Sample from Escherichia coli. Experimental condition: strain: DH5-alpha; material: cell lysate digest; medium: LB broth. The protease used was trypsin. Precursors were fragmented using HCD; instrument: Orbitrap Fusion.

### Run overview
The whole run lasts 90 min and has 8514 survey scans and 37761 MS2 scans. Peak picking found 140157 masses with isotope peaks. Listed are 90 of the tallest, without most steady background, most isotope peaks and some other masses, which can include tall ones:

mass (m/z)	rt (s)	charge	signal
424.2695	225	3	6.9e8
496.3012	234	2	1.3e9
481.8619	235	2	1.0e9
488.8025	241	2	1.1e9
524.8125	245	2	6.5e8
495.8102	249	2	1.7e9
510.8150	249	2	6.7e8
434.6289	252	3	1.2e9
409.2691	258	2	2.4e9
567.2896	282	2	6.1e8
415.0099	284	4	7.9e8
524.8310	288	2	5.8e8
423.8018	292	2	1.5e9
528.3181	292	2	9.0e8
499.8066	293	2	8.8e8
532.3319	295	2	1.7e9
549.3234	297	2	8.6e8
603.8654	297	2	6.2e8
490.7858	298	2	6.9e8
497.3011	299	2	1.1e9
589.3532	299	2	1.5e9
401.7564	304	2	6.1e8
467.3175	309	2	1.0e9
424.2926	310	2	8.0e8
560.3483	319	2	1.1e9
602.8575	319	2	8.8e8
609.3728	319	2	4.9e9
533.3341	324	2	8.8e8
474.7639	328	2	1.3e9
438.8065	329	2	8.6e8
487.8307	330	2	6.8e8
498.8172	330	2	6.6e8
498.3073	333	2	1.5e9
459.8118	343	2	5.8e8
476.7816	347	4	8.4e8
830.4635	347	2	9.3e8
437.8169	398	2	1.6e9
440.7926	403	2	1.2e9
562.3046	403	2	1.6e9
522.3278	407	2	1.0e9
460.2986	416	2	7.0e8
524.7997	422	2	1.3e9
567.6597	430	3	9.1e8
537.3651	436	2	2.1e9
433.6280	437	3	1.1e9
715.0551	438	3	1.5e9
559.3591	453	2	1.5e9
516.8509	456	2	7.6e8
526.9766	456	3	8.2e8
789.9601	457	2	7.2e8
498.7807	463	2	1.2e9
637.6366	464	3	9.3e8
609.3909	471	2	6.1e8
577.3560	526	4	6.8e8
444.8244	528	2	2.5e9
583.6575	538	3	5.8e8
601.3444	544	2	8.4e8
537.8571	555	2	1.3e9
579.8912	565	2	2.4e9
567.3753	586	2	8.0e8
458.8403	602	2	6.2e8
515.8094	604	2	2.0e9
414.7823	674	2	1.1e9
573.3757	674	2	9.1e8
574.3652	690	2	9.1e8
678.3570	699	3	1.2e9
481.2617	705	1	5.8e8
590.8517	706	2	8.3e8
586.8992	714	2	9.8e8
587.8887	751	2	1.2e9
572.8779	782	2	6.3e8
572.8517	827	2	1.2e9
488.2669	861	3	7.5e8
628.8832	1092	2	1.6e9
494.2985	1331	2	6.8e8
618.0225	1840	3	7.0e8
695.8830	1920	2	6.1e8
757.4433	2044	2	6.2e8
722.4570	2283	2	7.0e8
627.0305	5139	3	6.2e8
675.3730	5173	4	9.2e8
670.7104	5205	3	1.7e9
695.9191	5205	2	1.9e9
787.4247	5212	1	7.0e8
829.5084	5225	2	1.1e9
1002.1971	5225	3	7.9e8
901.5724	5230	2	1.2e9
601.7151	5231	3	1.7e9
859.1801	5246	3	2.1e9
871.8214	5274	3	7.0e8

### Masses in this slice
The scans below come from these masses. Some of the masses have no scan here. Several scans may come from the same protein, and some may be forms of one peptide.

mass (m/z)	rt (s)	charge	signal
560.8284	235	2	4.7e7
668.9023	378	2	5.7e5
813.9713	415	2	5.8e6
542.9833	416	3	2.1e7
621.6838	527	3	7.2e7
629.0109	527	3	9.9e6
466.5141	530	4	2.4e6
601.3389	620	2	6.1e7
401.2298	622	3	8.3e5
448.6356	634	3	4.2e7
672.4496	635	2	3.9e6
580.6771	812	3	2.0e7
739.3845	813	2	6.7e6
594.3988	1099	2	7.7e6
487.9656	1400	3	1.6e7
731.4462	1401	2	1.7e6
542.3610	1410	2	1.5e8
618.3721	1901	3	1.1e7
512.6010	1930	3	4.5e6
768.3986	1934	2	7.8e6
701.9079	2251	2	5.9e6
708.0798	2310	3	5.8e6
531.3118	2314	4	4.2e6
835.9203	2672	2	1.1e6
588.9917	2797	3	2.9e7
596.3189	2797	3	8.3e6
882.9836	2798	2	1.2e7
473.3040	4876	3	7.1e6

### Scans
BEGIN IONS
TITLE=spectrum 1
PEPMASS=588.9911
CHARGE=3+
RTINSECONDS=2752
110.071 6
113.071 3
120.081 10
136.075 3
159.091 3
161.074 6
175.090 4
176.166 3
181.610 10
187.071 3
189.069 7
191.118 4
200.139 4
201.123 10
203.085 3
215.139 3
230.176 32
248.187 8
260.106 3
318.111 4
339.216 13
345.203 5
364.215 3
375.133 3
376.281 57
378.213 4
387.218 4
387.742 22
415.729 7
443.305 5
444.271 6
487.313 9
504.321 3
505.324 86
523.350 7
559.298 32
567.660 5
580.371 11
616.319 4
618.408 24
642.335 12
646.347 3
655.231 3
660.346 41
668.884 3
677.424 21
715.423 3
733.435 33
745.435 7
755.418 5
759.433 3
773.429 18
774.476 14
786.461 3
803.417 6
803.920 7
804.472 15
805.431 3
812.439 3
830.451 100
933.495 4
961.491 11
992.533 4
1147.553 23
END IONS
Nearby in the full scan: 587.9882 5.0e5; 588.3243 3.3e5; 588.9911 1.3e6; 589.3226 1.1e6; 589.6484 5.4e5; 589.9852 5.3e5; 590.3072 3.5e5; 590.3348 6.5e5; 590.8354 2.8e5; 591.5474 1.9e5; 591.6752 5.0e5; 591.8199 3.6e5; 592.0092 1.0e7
Sequence: [TMT6plex]-DVDTLGMADIEK[TMT6plex]
Probability: 99%
Protein: Dihydrolipoyllysine-residue succinyltransferase component of 2-oxoglutarate dehydrogenase complex (sucB, P0AFG7)
Peak identities: y1+ +K[TMT6plex] (376.281), y2+ +E (505.324), y3+ +I (618.408), y4+ +D (733.435), y5+ +A (804.472), y7+ +GM (992.533), b1+ +[TMT6plex]-D (345.203), b2+ +V (444.271), b3+ +D (559.298), b4+ +T (660.346), b5+ +L (773.429), b6+ +G (830.451), b7+ +M (961.491), b9+ +AD (1147.553), y2-H2O+ (487.313), y4-H2O+ (715.423), y5-H2O+ (786.461), b4-H2O+ (642.335), b5-H2O+ (755.418), b6-H2O+ (812.439), a5+ (745.435), a7+ (933.495), internal GM-CO (161.074), internal MA-CO (175.090), internal AD (187.071), internal GM (189.069), internal MA (203.085), internal TL (215.139), internal GMA (260.106)

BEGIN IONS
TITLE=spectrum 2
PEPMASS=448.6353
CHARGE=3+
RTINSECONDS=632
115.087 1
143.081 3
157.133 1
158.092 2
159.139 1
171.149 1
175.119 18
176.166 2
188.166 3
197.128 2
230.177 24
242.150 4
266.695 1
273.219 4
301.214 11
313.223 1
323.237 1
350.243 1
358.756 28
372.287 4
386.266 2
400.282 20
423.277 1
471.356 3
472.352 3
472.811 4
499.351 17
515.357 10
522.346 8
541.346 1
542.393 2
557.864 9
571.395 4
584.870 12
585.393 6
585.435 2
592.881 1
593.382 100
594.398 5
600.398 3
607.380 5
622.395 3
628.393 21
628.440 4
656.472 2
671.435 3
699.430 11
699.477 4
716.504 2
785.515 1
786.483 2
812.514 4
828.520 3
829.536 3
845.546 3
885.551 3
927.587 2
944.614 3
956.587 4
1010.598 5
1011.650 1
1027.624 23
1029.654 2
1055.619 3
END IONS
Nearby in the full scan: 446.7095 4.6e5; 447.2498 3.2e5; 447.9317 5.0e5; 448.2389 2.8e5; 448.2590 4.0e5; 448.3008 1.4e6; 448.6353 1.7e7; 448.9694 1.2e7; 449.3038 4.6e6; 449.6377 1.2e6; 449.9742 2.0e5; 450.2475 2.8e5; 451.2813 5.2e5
Sequence: [TMT6plex]-AVVEALK[TMT6plex]R
Probability: 99%
Protein: Dihydrolipoyllysine-residue succinyltransferase component of 2-oxoglutarate dehydrogenase complex (sucB, P0AFG7)
Peak identities: y1+ +R (175.119), y2++ +K[TMT6plex] (266.695), y3++ +L (323.237), y4+ +A (716.504), y4++ (358.756), y5+ +E (845.546), y5++ (423.277), y6+ +V (944.614), y6++ (472.811), y7++ +V (522.346), b1+ +[TMT6plex]-A (301.214), b2+ +V (400.282), b3+ +V (499.351), b4+ +E (628.393), b5+ +A (699.430), b6+ +L (812.514), b7++ +K[TMT6plex] (585.393), y1-NH3+ (158.092), y2-NH3+ (515.357), y3-NH3+ (628.440), y4-NH3+ (699.477), y4-NH3++ (350.243), y5-NH3+ (828.520), y6-NH3+ (927.587), a1+ (273.219), a2+ (372.287), a3+ (471.356), a4+ (600.398), a5+ (671.435), internal ALK[TMT6plex] (542.393)

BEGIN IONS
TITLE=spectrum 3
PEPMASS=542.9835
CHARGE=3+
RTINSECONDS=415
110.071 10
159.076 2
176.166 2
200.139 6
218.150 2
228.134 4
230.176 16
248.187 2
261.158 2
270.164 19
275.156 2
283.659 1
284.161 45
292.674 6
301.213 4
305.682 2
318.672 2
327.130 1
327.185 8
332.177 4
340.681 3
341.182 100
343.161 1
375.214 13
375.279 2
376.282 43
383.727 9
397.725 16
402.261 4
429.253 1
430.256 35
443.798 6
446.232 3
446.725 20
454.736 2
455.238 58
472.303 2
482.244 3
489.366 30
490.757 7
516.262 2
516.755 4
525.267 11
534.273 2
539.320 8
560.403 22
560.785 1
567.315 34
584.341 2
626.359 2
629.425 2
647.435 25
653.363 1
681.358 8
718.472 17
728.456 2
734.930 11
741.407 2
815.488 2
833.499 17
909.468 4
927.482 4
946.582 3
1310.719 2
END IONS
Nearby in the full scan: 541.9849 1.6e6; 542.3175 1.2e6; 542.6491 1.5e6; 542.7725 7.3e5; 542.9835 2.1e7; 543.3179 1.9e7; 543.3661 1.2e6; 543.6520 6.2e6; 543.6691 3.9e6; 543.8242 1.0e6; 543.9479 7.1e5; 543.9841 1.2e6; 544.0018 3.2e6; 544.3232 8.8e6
Sequence: [TMT6plex]-AEHNLDASAIK[TMT6plex]
Probability: 99%
Protein: Dihydrolipoyllysine-residue succinyltransferase component of 2-oxoglutarate dehydrogenase complex (sucB, P0AFG7)
Peak identities: y1+ +K[TMT6plex] (376.282), y2+ +I (489.366), y3+ +A (560.403), y4+ +S (647.435), y5+ +A (718.472), y6+ +D (833.499), y7+ +L (946.582), b1+ +[TMT6plex]-A (301.213), b2+ +E (430.256), b3+ +H (567.315), b3++ (284.161), b4+ +N (681.358), b4++ (341.182), b5++ +L (397.725), b6+ +D (909.468), b6++ (455.238), b7++ +A (490.757), b8++ +S (534.273), y4-H2O+ (629.425), y6-H2O+ (815.488), b3-H2O++ (275.156), b4-H2O++ (332.177), b6-H2O++ (446.232), b6-NH3++ (446.725), b7-NH3++ (482.244), b8-H2O++ (525.267), b9-H2O++ (560.785), a2+ (402.261), a3+ (539.320), a4+ (653.363), internal AS (159.076), internal NL-CO (200.139), internal NL (228.134), imm. H (110.071)

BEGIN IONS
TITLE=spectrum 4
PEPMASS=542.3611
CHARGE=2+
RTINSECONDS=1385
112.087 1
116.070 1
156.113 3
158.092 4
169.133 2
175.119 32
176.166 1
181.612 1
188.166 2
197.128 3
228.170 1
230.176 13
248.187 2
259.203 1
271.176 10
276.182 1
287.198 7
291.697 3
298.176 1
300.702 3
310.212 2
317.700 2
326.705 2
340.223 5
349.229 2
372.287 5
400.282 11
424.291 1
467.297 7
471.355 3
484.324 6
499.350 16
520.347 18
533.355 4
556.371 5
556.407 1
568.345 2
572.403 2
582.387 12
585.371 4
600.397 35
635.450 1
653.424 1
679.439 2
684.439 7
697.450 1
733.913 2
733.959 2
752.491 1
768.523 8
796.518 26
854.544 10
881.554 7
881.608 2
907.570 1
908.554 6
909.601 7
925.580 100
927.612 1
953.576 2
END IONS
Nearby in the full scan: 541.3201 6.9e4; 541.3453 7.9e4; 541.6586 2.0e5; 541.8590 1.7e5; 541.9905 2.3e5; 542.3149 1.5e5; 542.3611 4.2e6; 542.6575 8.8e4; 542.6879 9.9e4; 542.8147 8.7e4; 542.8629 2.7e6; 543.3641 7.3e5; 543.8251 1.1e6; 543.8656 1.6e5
Sequence: [TMT6plex]-GLVTPVLR
Probability: 99%
Protein: Dihydrolipoyllysine-residue succinyltransferase component of 2-oxoglutarate dehydrogenase complex (sucB, P0AFG7)
Peak identities: y1+ +R (175.119), y4+ +PVL (484.324), y5+ +T (585.371), y6+ +V (684.439), b1+ +[TMT6plex]-G (287.198), b2+ +L (400.282), b3+ +V (499.350), b4+ +T (600.397), b5+ +P (697.450), b6+ +V (796.518), b7+ +L (909.601), y1-NH3+ (158.092), y2-NH3+ (271.176), y4-NH3+ (467.297), y5-NH3+ (568.345), b4-H2O+ (582.387), b5-H2O+ (679.439), a1+ (259.203), a2+ (372.287), a3+ (471.355), a4+ (572.403), a6+ (768.523), a7+ (881.608), parent-H2O++ (533.355), internal PV-CO (169.133), internal PV (197.128), internal VTP (298.176), internal PVL (310.212), imm. R-NH3 (112.087)

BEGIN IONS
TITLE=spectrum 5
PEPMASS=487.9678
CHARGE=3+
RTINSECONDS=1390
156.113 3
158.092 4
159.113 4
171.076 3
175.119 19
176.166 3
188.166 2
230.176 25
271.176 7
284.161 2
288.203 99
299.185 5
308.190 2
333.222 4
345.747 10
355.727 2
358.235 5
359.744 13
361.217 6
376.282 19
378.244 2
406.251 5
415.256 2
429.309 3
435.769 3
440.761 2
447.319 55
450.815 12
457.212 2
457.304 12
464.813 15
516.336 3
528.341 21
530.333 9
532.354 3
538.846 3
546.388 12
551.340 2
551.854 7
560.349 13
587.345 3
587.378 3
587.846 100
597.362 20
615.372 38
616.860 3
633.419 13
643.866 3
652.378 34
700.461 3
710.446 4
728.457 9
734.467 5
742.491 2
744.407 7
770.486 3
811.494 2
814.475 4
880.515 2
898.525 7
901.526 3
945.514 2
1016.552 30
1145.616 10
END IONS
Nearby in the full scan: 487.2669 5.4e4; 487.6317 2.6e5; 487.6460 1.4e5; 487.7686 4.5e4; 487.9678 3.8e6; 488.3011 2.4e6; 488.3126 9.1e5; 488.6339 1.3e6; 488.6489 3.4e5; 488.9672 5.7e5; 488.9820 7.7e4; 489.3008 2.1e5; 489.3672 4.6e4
Sequence: [TMT6plex]-MK[TMT6plex]PIMDLR
Probability: 98%
Protein: Dihydrolipoyllysine-residue succinyltransferase component of 2-oxoglutarate dehydrogenase complex (sucB, P0AFG7)
Peak identities: y1+ +R (175.119), y2+ +L (288.203), y6+ (744.407), y7++ +K[TMT6plex] (551.340), b1+ +[TMT6plex]-M (361.217), b2++ +K[TMT6plex] (359.744), b4++ +PI (464.813), b5++ +M (530.333), b6++ +D (587.846), y1-NH3+ (158.092), y2-NH3+ (271.176), b2-H2O+ (700.461), a1+ (333.222)

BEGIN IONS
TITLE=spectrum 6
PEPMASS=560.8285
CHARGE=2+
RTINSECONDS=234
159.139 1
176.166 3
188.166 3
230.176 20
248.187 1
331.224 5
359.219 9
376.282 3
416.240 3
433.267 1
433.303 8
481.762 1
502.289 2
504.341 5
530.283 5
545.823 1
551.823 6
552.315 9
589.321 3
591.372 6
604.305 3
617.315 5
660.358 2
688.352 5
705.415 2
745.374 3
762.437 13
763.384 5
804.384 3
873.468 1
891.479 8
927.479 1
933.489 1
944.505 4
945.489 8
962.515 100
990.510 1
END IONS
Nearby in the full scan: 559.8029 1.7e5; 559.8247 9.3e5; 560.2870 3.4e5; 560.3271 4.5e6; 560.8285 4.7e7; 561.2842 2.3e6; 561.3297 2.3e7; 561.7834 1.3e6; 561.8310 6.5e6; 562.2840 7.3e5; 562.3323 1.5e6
Sequence: [TMT6plex]-EGNSAGK[TMT6plex]
Probability: 99%
Protein: Dihydrolipoyllysine-residue succinyltransferase component of 2-oxoglutarate dehydrogenase complex (sucB, P0AFG7)
Peak identities: y1+ +K[TMT6plex] (376.282), y2+ +G (433.303), y3+ +A (504.341), y4+ +S (591.372), y5+ +N (705.415), y6+ +G (762.437), b1+ +[TMT6plex]-E (359.219), b2+ +G (416.240), b3+ +N (530.283), b4+ +S (617.315), b5+ +A (688.352), b6+ +G (745.374), a1+ (331.224), a3+ (502.289), a4+ (589.321), a5+ (660.358), parent-H2O++ (551.823), parent-NH3++ (552.315)

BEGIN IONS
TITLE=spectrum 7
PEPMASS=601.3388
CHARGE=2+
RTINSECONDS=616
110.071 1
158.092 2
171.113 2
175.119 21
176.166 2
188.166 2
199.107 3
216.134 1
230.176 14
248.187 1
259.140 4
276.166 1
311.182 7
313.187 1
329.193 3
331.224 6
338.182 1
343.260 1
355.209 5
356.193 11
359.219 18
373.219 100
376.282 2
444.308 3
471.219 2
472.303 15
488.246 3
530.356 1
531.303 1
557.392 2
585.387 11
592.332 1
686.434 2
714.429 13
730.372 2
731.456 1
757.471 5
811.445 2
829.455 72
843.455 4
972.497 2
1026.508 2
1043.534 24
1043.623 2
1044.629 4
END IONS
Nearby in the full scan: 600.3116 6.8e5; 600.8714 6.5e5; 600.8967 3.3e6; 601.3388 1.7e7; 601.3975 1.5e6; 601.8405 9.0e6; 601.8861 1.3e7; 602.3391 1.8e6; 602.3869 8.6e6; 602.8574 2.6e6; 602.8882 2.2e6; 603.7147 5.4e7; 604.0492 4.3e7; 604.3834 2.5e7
Sequence: [TMT6plex]-ELLEDPTR
Probability: 99%
Protein: Dihydrolipoyllysine-residue succinyltransferase component of 2-oxoglutarate dehydrogenase complex (sucB, P0AFG7)
Peak identities: y1+ +R (175.119), y2+ +T (276.166), y3+ +P (373.219), y4+ +D (488.246), y6+ +LE (730.372), y7+ +L (843.455), b3+ +[TMT6plex]-ELL (585.387), b4+ +E (714.429), b5+ +D (829.455), y1-NH3+ (158.092), y2-NH3+ (259.140), y3-H2O+ (355.209), y3-NH3+ (356.193), y4-NH3+ (471.219), b5-H2O+ (811.445), parent-H2O++ (592.332), internal PT-CO (171.113), internal PT (199.107)

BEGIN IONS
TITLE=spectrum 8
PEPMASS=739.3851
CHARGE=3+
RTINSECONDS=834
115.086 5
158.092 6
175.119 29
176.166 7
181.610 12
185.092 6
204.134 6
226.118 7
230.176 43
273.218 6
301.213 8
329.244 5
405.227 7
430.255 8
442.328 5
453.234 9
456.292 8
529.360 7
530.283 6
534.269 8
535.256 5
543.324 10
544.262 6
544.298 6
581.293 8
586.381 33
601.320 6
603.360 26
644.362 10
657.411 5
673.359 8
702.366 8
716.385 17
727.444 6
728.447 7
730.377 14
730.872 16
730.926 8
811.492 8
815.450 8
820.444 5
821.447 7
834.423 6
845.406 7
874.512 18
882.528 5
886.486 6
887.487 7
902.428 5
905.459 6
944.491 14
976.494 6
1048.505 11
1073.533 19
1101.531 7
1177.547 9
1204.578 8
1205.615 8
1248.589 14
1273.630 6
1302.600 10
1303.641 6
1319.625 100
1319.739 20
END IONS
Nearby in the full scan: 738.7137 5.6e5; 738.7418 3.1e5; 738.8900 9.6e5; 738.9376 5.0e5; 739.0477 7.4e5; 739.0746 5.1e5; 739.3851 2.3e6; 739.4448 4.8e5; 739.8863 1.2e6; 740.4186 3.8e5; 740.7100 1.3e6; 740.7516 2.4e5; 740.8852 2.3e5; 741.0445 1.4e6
Sequence: [TMT6plex]-QQASLEEQN[Deamidated]NDALSPAIR selected as M+2
Probability: 30%
Could also be: [TMT6plex]-QQASLEEQNN[Deamidated]DALSPAIR selected as M+2 (20%); [TMT6plex]-QQASLEEQ[Deamidated]NNDALSPAIR selected as M+2 (10%)
Protein: Dihydrolipoyllysine-residue succinyltransferase component of 2-oxoglutarate dehydrogenase complex (sucB, P0AFG7), if the peptide is right
Peak identities (top candidate): y1+ +R (175.119), y4+ +PAI (456.292), y5+ +S (543.324), y7+ +AL (727.444), b4+ (644.362), b6+ +LE (886.486), y1-NH3+ (158.092), y7+ isotope (728.447), b6+ isotope (887.487)

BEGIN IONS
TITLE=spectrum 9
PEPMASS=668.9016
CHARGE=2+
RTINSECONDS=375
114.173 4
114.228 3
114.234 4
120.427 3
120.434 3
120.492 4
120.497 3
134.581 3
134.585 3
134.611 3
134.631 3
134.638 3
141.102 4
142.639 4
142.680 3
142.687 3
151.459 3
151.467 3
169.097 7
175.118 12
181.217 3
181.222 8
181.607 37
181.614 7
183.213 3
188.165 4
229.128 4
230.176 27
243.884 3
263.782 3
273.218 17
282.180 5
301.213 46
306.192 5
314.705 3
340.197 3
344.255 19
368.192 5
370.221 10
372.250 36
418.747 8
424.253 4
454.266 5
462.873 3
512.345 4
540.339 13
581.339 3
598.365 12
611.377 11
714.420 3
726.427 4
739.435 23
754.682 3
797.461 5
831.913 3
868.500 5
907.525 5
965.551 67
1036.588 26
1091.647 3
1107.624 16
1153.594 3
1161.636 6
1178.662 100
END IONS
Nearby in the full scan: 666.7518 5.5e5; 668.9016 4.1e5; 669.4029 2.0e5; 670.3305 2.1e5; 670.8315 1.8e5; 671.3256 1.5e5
Sequence: [TMT6plex]-AAPAAQPALAAR
Probability: 99%
Protein: Dihydrolipoyllysine-residue succinyltransferase component of 2-oxoglutarate dehydrogenase complex (sucB, P0AFG7)
Peak identities: y1+ +R (175.118), y6+ (598.365), y7+ +Q (726.427), y8+ +A (797.461), y9+ +A (868.500), y10+ +P (965.551), y11+ +A (1036.588), b1+ +[TMT6plex]-A (301.213), b2+ +A (372.250), b4+ +PA (540.339), b5+ +A (611.377), b6+ +Q (739.435), b8+ +PA (907.525), b10+ +LA (1091.647), y2-NH3+ (229.128), y6-NH3+ (581.339), a2+ (344.255), a4+ (512.345), internal AP-CO (141.102), internal AP (169.097), internal PAL (282.180), internal PAAQ (368.192)

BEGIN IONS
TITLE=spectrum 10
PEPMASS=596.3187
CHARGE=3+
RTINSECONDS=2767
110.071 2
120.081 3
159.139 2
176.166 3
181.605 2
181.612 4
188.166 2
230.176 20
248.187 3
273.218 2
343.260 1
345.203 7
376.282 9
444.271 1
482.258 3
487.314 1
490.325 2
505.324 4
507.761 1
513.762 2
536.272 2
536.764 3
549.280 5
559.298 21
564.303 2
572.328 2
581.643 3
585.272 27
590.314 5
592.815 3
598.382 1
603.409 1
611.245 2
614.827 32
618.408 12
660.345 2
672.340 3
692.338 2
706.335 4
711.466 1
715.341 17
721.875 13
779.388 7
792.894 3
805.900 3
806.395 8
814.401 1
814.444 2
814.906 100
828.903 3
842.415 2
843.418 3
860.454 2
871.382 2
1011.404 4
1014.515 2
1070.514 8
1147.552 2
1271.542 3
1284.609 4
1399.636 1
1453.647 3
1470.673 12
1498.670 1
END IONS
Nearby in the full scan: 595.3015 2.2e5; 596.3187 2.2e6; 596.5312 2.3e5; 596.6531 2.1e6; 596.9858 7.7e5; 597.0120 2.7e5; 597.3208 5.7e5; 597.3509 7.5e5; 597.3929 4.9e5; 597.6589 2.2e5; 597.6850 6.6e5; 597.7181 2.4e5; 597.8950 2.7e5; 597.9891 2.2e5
Compared with scan 1, the neutral mass is about 21.98 Da heavier. Recurring here: that scan's b1+, b2+, b3+, b4+, y1+, y2+ and y3+. Shifted by that mass: that scan's y7+ to 1014.515.
Sequence: [TMT6plex]-DVDTLGMADIEK[TMT6plex] with a sodium ion in place of a proton (+21.982 Da) (unlocalised)
Probability: 90%
Protein: Dihydrolipoyllysine-residue succinyltransferase component of 2-oxoglutarate dehydrogenase complex (sucB, P0AFG7)
Peak identities: y1+ +K[TMT6plex] (376.282), y2+ +E (505.324), y3+ +I (618.408), y7+ (1014.515), y7++ (507.761), y8++ +L (564.303), y9++ +T (614.827), y10++ +D (672.340), y11++ +V (721.875), b1+ +[TMT6plex]-D (345.203), b2+ +V (444.271), b3+ +D (559.298), b4+ +T (660.345), y2-H2O+ (487.314), parent-H2O+++ (590.314)

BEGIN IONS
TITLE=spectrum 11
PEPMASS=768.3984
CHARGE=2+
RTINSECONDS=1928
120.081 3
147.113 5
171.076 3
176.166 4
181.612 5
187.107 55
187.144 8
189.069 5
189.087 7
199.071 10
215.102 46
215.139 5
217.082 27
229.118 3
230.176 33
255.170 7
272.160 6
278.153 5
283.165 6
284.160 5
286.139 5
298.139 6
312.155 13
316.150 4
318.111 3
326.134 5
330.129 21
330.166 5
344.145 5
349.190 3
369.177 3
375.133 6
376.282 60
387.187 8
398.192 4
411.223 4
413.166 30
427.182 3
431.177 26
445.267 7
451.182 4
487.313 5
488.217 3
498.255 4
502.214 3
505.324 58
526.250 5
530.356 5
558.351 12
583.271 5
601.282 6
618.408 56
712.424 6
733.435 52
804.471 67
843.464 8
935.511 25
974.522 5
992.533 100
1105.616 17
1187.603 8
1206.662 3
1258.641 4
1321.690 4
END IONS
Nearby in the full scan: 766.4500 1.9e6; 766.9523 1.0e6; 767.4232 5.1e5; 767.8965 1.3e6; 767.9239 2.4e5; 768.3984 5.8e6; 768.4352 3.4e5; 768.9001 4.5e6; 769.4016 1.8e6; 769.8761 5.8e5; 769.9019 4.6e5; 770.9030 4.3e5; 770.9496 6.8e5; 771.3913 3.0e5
Against scan 1, this peptide measures about 229.17 Da lighter. Shared peaks include that scan's y1+, y2+, y3+, y4+, y5+ and y7+. Shifted by that mass: that scan's b2+ to 215.102, b3+ to 330.129, b4+ to 431.177, b6+ to 601.282.
Sequence: DVDTLGMADIEK[TMT6plex]
Probability: 99%
Protein: Dihydrolipoyllysine-residue succinyltransferase component of 2-oxoglutarate dehydrogenase complex (sucB, P0AFG7)
Peak identities: y1+ +K[TMT6plex] (376.282), y2+ +E (505.324), y3+ +I (618.408), y4+ +D (733.435), y5+ +A (804.471), y6+ +M (935.511), y7+ +G (992.533), y8+ +L (1105.616), y9+ +T (1206.662), y10+ +D (1321.690), b2+ +DV (215.102), b3+ +D (330.129), b4+ +T (431.177), b6+ +LG (601.282), y2-H2O+ (487.313), y7-H2O+ (974.522), b4-H2O+ (413.166), b5-H2O+ (526.250), b6-H2O+ (583.271), a2+ (187.107), internal TL-CO (187.144), internal GM (189.069), internal DT-CO (189.087), internal DT-H2O (199.071), internal TL (215.139), internal DT (217.082), internal DI (229.118), internal TLG (272.160), internal VDT-H2O (298.139), internal DTL-H2O (312.155), internal VDT (316.150), internal MAD (318.111), internal DTL (330.166), internal GMAD (375.133), internal DTLG (387.187)

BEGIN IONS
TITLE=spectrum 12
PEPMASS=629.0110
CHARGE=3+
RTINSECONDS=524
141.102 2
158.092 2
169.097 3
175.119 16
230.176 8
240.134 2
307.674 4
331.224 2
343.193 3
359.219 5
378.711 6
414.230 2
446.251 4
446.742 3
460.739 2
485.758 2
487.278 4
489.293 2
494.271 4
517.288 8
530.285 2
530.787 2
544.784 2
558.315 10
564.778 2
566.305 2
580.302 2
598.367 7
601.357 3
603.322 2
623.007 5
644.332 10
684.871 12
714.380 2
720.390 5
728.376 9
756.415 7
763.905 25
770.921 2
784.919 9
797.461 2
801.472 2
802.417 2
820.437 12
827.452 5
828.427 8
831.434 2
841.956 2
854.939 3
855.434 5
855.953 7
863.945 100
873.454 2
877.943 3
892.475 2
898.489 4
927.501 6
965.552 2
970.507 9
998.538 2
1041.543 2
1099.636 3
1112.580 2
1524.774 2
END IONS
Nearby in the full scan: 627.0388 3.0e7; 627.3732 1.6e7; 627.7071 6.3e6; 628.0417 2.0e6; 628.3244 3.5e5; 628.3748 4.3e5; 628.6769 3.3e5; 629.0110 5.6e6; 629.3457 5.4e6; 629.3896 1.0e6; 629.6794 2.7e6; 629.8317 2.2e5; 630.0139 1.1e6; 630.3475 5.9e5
Sequence: no reliable match

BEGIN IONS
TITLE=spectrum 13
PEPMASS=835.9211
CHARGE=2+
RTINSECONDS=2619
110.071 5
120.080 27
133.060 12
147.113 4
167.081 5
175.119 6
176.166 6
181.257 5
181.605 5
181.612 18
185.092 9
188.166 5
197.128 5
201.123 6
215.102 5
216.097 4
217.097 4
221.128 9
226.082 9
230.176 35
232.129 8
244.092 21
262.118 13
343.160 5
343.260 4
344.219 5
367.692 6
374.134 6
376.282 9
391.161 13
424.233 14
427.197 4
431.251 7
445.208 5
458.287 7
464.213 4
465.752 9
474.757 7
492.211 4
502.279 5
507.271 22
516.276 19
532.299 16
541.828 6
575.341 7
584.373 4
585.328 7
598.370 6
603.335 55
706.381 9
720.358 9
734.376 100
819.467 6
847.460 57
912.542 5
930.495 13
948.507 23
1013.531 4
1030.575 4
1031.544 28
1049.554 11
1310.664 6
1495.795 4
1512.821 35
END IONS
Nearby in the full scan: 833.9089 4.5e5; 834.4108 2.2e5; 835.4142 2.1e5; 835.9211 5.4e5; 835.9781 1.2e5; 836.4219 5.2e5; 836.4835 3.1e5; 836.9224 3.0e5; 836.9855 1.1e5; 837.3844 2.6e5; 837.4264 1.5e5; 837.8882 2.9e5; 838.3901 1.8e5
Sequence: [TMT6plex]-NSTAMLTTFNEVN
Probability: 99%
Protein: Dihydrolipoyllysine-residue succinyltransferase component of 2-oxoglutarate dehydrogenase complex (sucB, P0AFG7)
Peak identities: y1+ +N (133.060), y2+ +V (232.129), b1+ +[TMT6plex]-N (344.219), b2+ +S (431.251), b3+ +T (532.299), b4+ +A (603.335), b5+ +M (734.376), b6+ +L (847.460), b7+ +T (948.507), b8+ +T (1049.554), b10+ +FN (1310.664), y2-NH3+ (215.102), y3-H2O+ (343.160), b4-H2O+ (585.328), b7-H2O+ (930.495), b8-H2O+ (1031.544), a4+ (575.341), a5+ (706.381), a6+ (819.467), internal NE-CO (216.097), internal NE-H2O (226.082), internal NE (244.092), internal FN (262.118), internal FNE (391.161), internal TFNE (492.211), imm. F (120.080)

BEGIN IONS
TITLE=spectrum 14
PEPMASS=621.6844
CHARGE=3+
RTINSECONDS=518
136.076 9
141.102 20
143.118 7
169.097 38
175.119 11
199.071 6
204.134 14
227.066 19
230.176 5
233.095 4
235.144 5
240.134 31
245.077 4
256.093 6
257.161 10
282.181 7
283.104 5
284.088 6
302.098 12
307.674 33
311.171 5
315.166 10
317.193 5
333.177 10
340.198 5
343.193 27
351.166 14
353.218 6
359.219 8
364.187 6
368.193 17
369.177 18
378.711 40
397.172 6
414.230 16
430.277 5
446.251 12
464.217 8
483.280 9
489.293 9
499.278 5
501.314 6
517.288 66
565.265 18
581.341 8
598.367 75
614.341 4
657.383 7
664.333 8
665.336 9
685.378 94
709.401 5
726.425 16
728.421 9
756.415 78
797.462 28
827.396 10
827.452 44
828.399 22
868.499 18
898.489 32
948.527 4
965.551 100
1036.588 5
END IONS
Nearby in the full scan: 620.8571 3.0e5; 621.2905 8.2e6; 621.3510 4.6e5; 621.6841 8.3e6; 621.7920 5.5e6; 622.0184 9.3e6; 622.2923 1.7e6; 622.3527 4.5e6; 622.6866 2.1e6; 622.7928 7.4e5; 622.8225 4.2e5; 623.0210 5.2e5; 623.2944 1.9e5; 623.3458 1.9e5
Relative to scan 9, this peptide measures about 526.24 Da heavier. Shared peaks include that scan's y1+, y6+, y7+, y8+, y9+, y10+ and y11+. Shifted by that mass: scan 9's b1+ to 827.452 (b7+ here), b2+ to 898.489 (b8+ here).
Sequence: [TMT6plex]-ESAPAAAAPAAQPALAAR
Probability: 99%
Protein: Dihydrolipoyllysine-residue succinyltransferase component of 2-oxoglutarate dehydrogenase complex (sucB, P0AFG7)
Peak identities: y1+ +R (175.119), y3+ +AA (317.193), y4+ +L (430.277), y5+ +A (501.314), y6+ +P (598.367), y7+ +Q (726.425), y8+ +A (797.462), y9+ +A (868.499), y10+ +P (965.551), y10++ (483.280), y11+ +A (1036.588), y16++ (709.401), b3+ +[TMT6plex]-ESA (517.288), b4+ +P (614.341), b5+ +A (685.378), b6+ +A (756.415), b7+ +A (827.452), b8+ +A (898.489), y6-NH3+ (581.341), y10-NH3+ (948.527), b3-H2O+ (499.278), a3+ (489.293), internal AP-CO (141.102), internal AP (169.097), internal APA (240.134), internal PAL (282.181), internal APAA (311.171), internal PALA (353.218), internal PAAQ (368.193)

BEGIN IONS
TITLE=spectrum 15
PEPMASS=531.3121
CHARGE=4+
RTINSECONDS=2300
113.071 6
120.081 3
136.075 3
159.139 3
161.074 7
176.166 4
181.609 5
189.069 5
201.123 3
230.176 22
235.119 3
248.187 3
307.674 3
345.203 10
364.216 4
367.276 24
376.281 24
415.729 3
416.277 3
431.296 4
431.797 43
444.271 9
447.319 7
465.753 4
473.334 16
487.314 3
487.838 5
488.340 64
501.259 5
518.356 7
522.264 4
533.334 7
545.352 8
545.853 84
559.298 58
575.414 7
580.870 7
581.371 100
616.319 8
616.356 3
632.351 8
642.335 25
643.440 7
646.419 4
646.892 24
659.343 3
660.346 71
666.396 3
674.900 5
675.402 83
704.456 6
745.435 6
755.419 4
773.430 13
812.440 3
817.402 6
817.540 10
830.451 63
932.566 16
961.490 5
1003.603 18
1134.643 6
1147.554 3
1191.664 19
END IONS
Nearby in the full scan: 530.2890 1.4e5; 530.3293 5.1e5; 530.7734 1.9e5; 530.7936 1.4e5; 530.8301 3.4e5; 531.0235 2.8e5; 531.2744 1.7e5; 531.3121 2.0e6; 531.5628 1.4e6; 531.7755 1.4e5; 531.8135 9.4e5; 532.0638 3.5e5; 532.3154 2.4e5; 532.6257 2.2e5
Compared with scan 1, this peptide measures about 357.27 Da heavier. The peaks in common include scan 1's b2+, b3+, b4+, b5+, b6+, b7+, b9+ and y1+.
Sequence: [TMT6plex]-DVDTLGMADIEK[TMT6plex]K[TMT6plex]
Probability: 99%
Protein: Dihydrolipoyllysine-residue succinyltransferase component of 2-oxoglutarate dehydrogenase complex (sucB, P0AFG7)
Peak identities: y1+ +K[TMT6plex] (376.281), y2++ +K[TMT6plex] (367.276), y3++ +E (431.797), y4++ +I (488.340), y5++ +D (545.853), y6++ +A (581.371), y7++ +M (646.892), y8++ +G (675.402), b1+ +[TMT6plex]-D (345.203), b2+ +V (444.271), b3+ +D (559.298), b4+ +T (660.346), b5+ +L (773.430), b6+ +G (830.451), b7+ +M (961.490), b9+ +AD (1147.554), y8-H2O++ (666.396), b4-H2O+ (642.335), b5-H2O+ (755.419), b6-H2O+ (812.440), a2+ (416.277), a4+ (632.351), a5+ (745.435), internal EK[TMT6plex] (487.314)

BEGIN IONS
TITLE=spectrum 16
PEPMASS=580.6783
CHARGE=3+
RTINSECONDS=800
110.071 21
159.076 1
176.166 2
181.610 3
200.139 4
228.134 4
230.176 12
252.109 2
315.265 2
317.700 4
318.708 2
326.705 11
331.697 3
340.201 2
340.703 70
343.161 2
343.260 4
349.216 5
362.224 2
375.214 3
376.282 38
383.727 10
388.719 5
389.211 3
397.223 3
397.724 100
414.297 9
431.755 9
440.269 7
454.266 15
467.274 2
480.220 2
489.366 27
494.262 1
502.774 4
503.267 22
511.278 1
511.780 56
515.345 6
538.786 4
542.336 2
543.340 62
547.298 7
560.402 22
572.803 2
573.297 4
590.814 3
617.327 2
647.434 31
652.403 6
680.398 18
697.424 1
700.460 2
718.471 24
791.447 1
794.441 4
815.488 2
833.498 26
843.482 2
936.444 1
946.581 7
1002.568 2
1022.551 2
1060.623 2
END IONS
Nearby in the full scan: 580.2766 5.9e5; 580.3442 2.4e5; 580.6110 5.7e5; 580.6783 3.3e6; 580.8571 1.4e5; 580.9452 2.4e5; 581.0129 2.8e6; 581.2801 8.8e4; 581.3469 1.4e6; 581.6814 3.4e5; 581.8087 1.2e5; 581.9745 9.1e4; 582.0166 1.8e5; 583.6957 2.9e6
Relative to scan 3, the neutral mass is about 113.08 Da heavier. Recurring here: scan 3's y1+, y2+, y3+, y4+, y5+, y6+ and y7+. Moved by the same mass, divided by the ion's charge: that scan's b1+ to 414.297 (b2+ here), b2+ to 543.340 (b3+ here), b3+ to 680.398 (b4+ here), b3++ to 340.703 (b4++ here), b4+ to 794.441 (b5+ here).
Sequence: [TMT6plex]-LAEHNLDASAIK[TMT6plex]
Probability: 99%
Protein: Dihydrolipoyllysine-residue succinyltransferase component of 2-oxoglutarate dehydrogenase complex (sucB, P0AFG7)
Peak identities: y1+ +K[TMT6plex] (376.282), y2+ +I (489.366), y3+ +A (560.402), y4+ +S (647.434), y5+ +A (718.471), y6+ +D (833.498), y7+ +L (946.581), y8+ +N (1060.623), b1+ +[TMT6plex]-L (343.260), b2+ +A (414.297), b3+ +E (543.340), b4+ +H (680.398), b4++ (340.703), b5+ +N (794.441), b5++ (397.724), b6++ +L (454.266), b7+ +D (1022.551), b7++ (511.780), b8++ +A (547.298), b9++ +S (590.814), y5-H2O+ (700.460), y6-H2O+ (815.488), b4-H2O++ (331.697), b5-H2O++ (388.719), b5-NH3++ (389.211), b7-H2O++ (502.774), b7-NH3++ (503.267), b8-NH3++ (538.786), b10-H2O++ (617.327), a1+ (315.265), a3+ (515.345), a4+ (652.403), internal AS (159.076), internal NL-CO (200.139), internal NL (228.134), internal HN (252.109), internal NLD (343.161), internal HNLD (480.220), imm. H (110.071)

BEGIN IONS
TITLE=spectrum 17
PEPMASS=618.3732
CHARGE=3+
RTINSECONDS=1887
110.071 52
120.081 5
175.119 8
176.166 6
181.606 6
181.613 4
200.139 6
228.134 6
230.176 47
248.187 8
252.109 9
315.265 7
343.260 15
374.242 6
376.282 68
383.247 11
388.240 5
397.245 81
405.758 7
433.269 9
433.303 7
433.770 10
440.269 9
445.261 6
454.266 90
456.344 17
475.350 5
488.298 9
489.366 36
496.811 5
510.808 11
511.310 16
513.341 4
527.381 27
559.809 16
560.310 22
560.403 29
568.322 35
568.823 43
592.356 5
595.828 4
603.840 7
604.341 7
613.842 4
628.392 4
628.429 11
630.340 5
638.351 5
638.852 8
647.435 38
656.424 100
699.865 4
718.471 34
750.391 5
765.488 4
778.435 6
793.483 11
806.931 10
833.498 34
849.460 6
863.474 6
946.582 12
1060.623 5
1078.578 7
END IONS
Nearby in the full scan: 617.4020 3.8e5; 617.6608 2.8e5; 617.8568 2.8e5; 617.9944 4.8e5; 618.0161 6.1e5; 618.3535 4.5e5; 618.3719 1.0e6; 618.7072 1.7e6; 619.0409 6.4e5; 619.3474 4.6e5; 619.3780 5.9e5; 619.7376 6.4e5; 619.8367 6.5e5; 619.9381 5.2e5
Relative to scan 16, the neutral mass is about 113.08 Da heavier. The peaks in common include that scan's y1+, y2+, y3+, y4+, y5+, y6+, y7+ and y8+. Shifted by that mass, divided by the ion's charge: scan 16's b2+ to 527.381 (b3+ here), b3+ to 656.424 (b4+ here), b4+ to 793.483 (b5+ here), b4++ to 397.245 (b5++ here), b5++ to 454.266 (b6++ here).
Sequence: [TMT6plex]-LLAEHNLDASAIK[TMT6plex]
Probability: 99%
Protein: Dihydrolipoyllysine-residue succinyltransferase component of 2-oxoglutarate dehydrogenase complex (sucB, P0AFG7)
Peak identities: y1+ +K[TMT6plex] (376.282), y2+ +I (489.366), y3+ +A (560.403), y4+ +S (647.435), y5+ +A (718.471), y6+ +D (833.498), y7+ +L (946.582), y8+ +N (1060.623), b1+ +[TMT6plex]-L (343.260), b2+ +L (456.344), b3+ +A (527.381), b4+ +E (656.424), b5+ +H (793.483), b5++ (397.245), b6++ +N (454.266), b7++ +L (510.808), b8++ +D (568.322), b9++ +A (603.840), b5-H2O++ (388.240), b6-H2O++ (445.261), b8-NH3++ (559.809), b10-H2O++ (638.351), b10-NH3++ (638.852), a1+ (315.265), a4+ (628.429), a5+ (765.488), internal NL-CO (200.139), internal NL (228.134), internal HN (252.109), imm. H (110.071), b8-NH3++ isotope (560.310), b8++ isotope (568.823), b9++ isotope (604.341)

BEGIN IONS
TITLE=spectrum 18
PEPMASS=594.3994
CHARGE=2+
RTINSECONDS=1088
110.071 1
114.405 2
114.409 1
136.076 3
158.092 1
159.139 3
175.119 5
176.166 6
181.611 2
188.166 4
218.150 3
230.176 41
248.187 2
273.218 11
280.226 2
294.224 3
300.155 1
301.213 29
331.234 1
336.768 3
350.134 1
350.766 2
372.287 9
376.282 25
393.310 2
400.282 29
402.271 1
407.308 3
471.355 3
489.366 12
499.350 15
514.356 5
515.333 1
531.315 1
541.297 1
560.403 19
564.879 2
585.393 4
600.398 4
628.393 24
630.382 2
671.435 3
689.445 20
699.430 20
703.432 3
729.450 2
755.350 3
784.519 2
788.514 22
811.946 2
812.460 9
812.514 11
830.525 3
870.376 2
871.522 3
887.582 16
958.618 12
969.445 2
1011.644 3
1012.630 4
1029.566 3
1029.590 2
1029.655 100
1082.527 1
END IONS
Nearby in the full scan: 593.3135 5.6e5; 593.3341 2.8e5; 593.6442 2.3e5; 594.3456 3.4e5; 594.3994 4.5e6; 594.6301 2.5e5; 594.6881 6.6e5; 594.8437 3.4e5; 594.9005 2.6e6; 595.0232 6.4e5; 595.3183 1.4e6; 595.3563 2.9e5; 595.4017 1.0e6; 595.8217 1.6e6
Compared with scan 2, this peptide measures about 156.10 Da lighter. Recurring here: scan 2's b1+, b2+, b3+, b4+, b5+ and b6+. Shifted by that mass: that scan's y4+ to 560.403 (y3+ here), y5+ to 689.445 (y4+ here), y6+ to 788.514 (y5+ here).
Sequence: [TMT6plex]-AVVEALK[TMT6plex]
Probability: 99%
Protein: Dihydrolipoyllysine-residue succinyltransferase component of 2-oxoglutarate dehydrogenase complex (sucB, P0AFG7)
Peak identities: y1+ +K[TMT6plex] (376.282), y2+ +L (489.366), y3+ +A (560.403), y4+ +E (689.445), y5+ +V (788.514), y6+ +V (887.582), b1+ +[TMT6plex]-A (301.213), b2+ +V (400.282), b3+ +V (499.350), b4+ +E (628.393), b5+ +A (699.430), b6+ +L (812.514), y4-H2O+ (671.435), a1+ (273.218), a2+ (372.287), a3+ (471.355), a4+ (600.398), a6+ (784.519), parent-H2O++ (585.393)

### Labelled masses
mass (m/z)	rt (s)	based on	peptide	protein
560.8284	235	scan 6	[TMT6plex]-EGNSAGK[TMT6plex]	sucB
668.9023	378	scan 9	[TMT6plex]-AAPAAQPALAAR	sucB
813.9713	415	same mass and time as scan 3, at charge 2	[TMT6plex]-AEHNLDASAIK[TMT6plex]	sucB
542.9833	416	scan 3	[TMT6plex]-AEHNLDASAIK[TMT6plex]	sucB
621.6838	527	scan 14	[TMT6plex]-ESAPAAAAPAAQPALAAR	sucB
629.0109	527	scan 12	unknown	-
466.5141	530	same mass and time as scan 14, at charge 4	[TMT6plex]-ESAPAAAAPAAQPALAAR	sucB
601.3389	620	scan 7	[TMT6plex]-ELLEDPTR	sucB
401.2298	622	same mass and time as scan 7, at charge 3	[TMT6plex]-ELLEDPTR	sucB
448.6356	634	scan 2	[TMT6plex]-AVVEALK[TMT6plex]R	sucB
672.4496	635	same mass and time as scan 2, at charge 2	[TMT6plex]-AVVEALK[TMT6plex]R	sucB
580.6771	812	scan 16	[TMT6plex]-LAEHNLDASAIK[TMT6plex]	sucB
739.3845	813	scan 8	[TMT6plex]-QQASLEEQN[Deamidated]NDALSPAIR selected as M+2 (only a guess)	sucB, if the peptide is right
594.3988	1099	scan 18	[TMT6plex]-AVVEALK[TMT6plex]	sucB
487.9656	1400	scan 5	[TMT6plex]-MK[TMT6plex]PIMDLR	sucB
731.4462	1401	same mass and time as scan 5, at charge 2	[TMT6plex]-MK[TMT6plex]PIMDLR	sucB
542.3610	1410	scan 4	[TMT6plex]-GLVTPVLR	sucB
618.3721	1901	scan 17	[TMT6plex]-LLAEHNLDASAIK[TMT6plex]	sucB
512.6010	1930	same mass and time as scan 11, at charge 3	DVDTLGMADIEK[TMT6plex]	sucB
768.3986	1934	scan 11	DVDTLGMADIEK[TMT6plex]	sucB
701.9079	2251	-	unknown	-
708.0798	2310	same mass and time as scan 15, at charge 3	[TMT6plex]-DVDTLGMADIEK[TMT6plex]K[TMT6plex]	sucB
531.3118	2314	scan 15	[TMT6plex]-DVDTLGMADIEK[TMT6plex]K[TMT6plex]	sucB
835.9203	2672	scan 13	[TMT6plex]-NSTAMLTTFNEVN	sucB
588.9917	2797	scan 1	[TMT6plex]-DVDTLGMADIEK[TMT6plex]	sucB
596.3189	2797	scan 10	[TMT6plex]-DVDTLGMADIEK[TMT6plex] + a sodium ion in place of a proton (+21.982 Da) (site open)	sucB
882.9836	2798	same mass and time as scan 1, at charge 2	[TMT6plex]-DVDTLGMADIEK[TMT6plex]	sucB
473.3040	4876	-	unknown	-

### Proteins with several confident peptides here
- Scans 1, 2, 3, 4, 5, 6, 7, 9, 10, 11, 13, 14, 15, 16, 17 and 18: 14 peptides of Dihydrolipoyllysine-residue succinyltransferase component of 2-oxoglutarate dehydrogenase complex (sucB, P0AFG7). These scans cover residues 79-85, 121-133, 157-174, 197-217, 241-248, 278-298 and 393-400 of its 405 residues. Scan 8 may belong here too.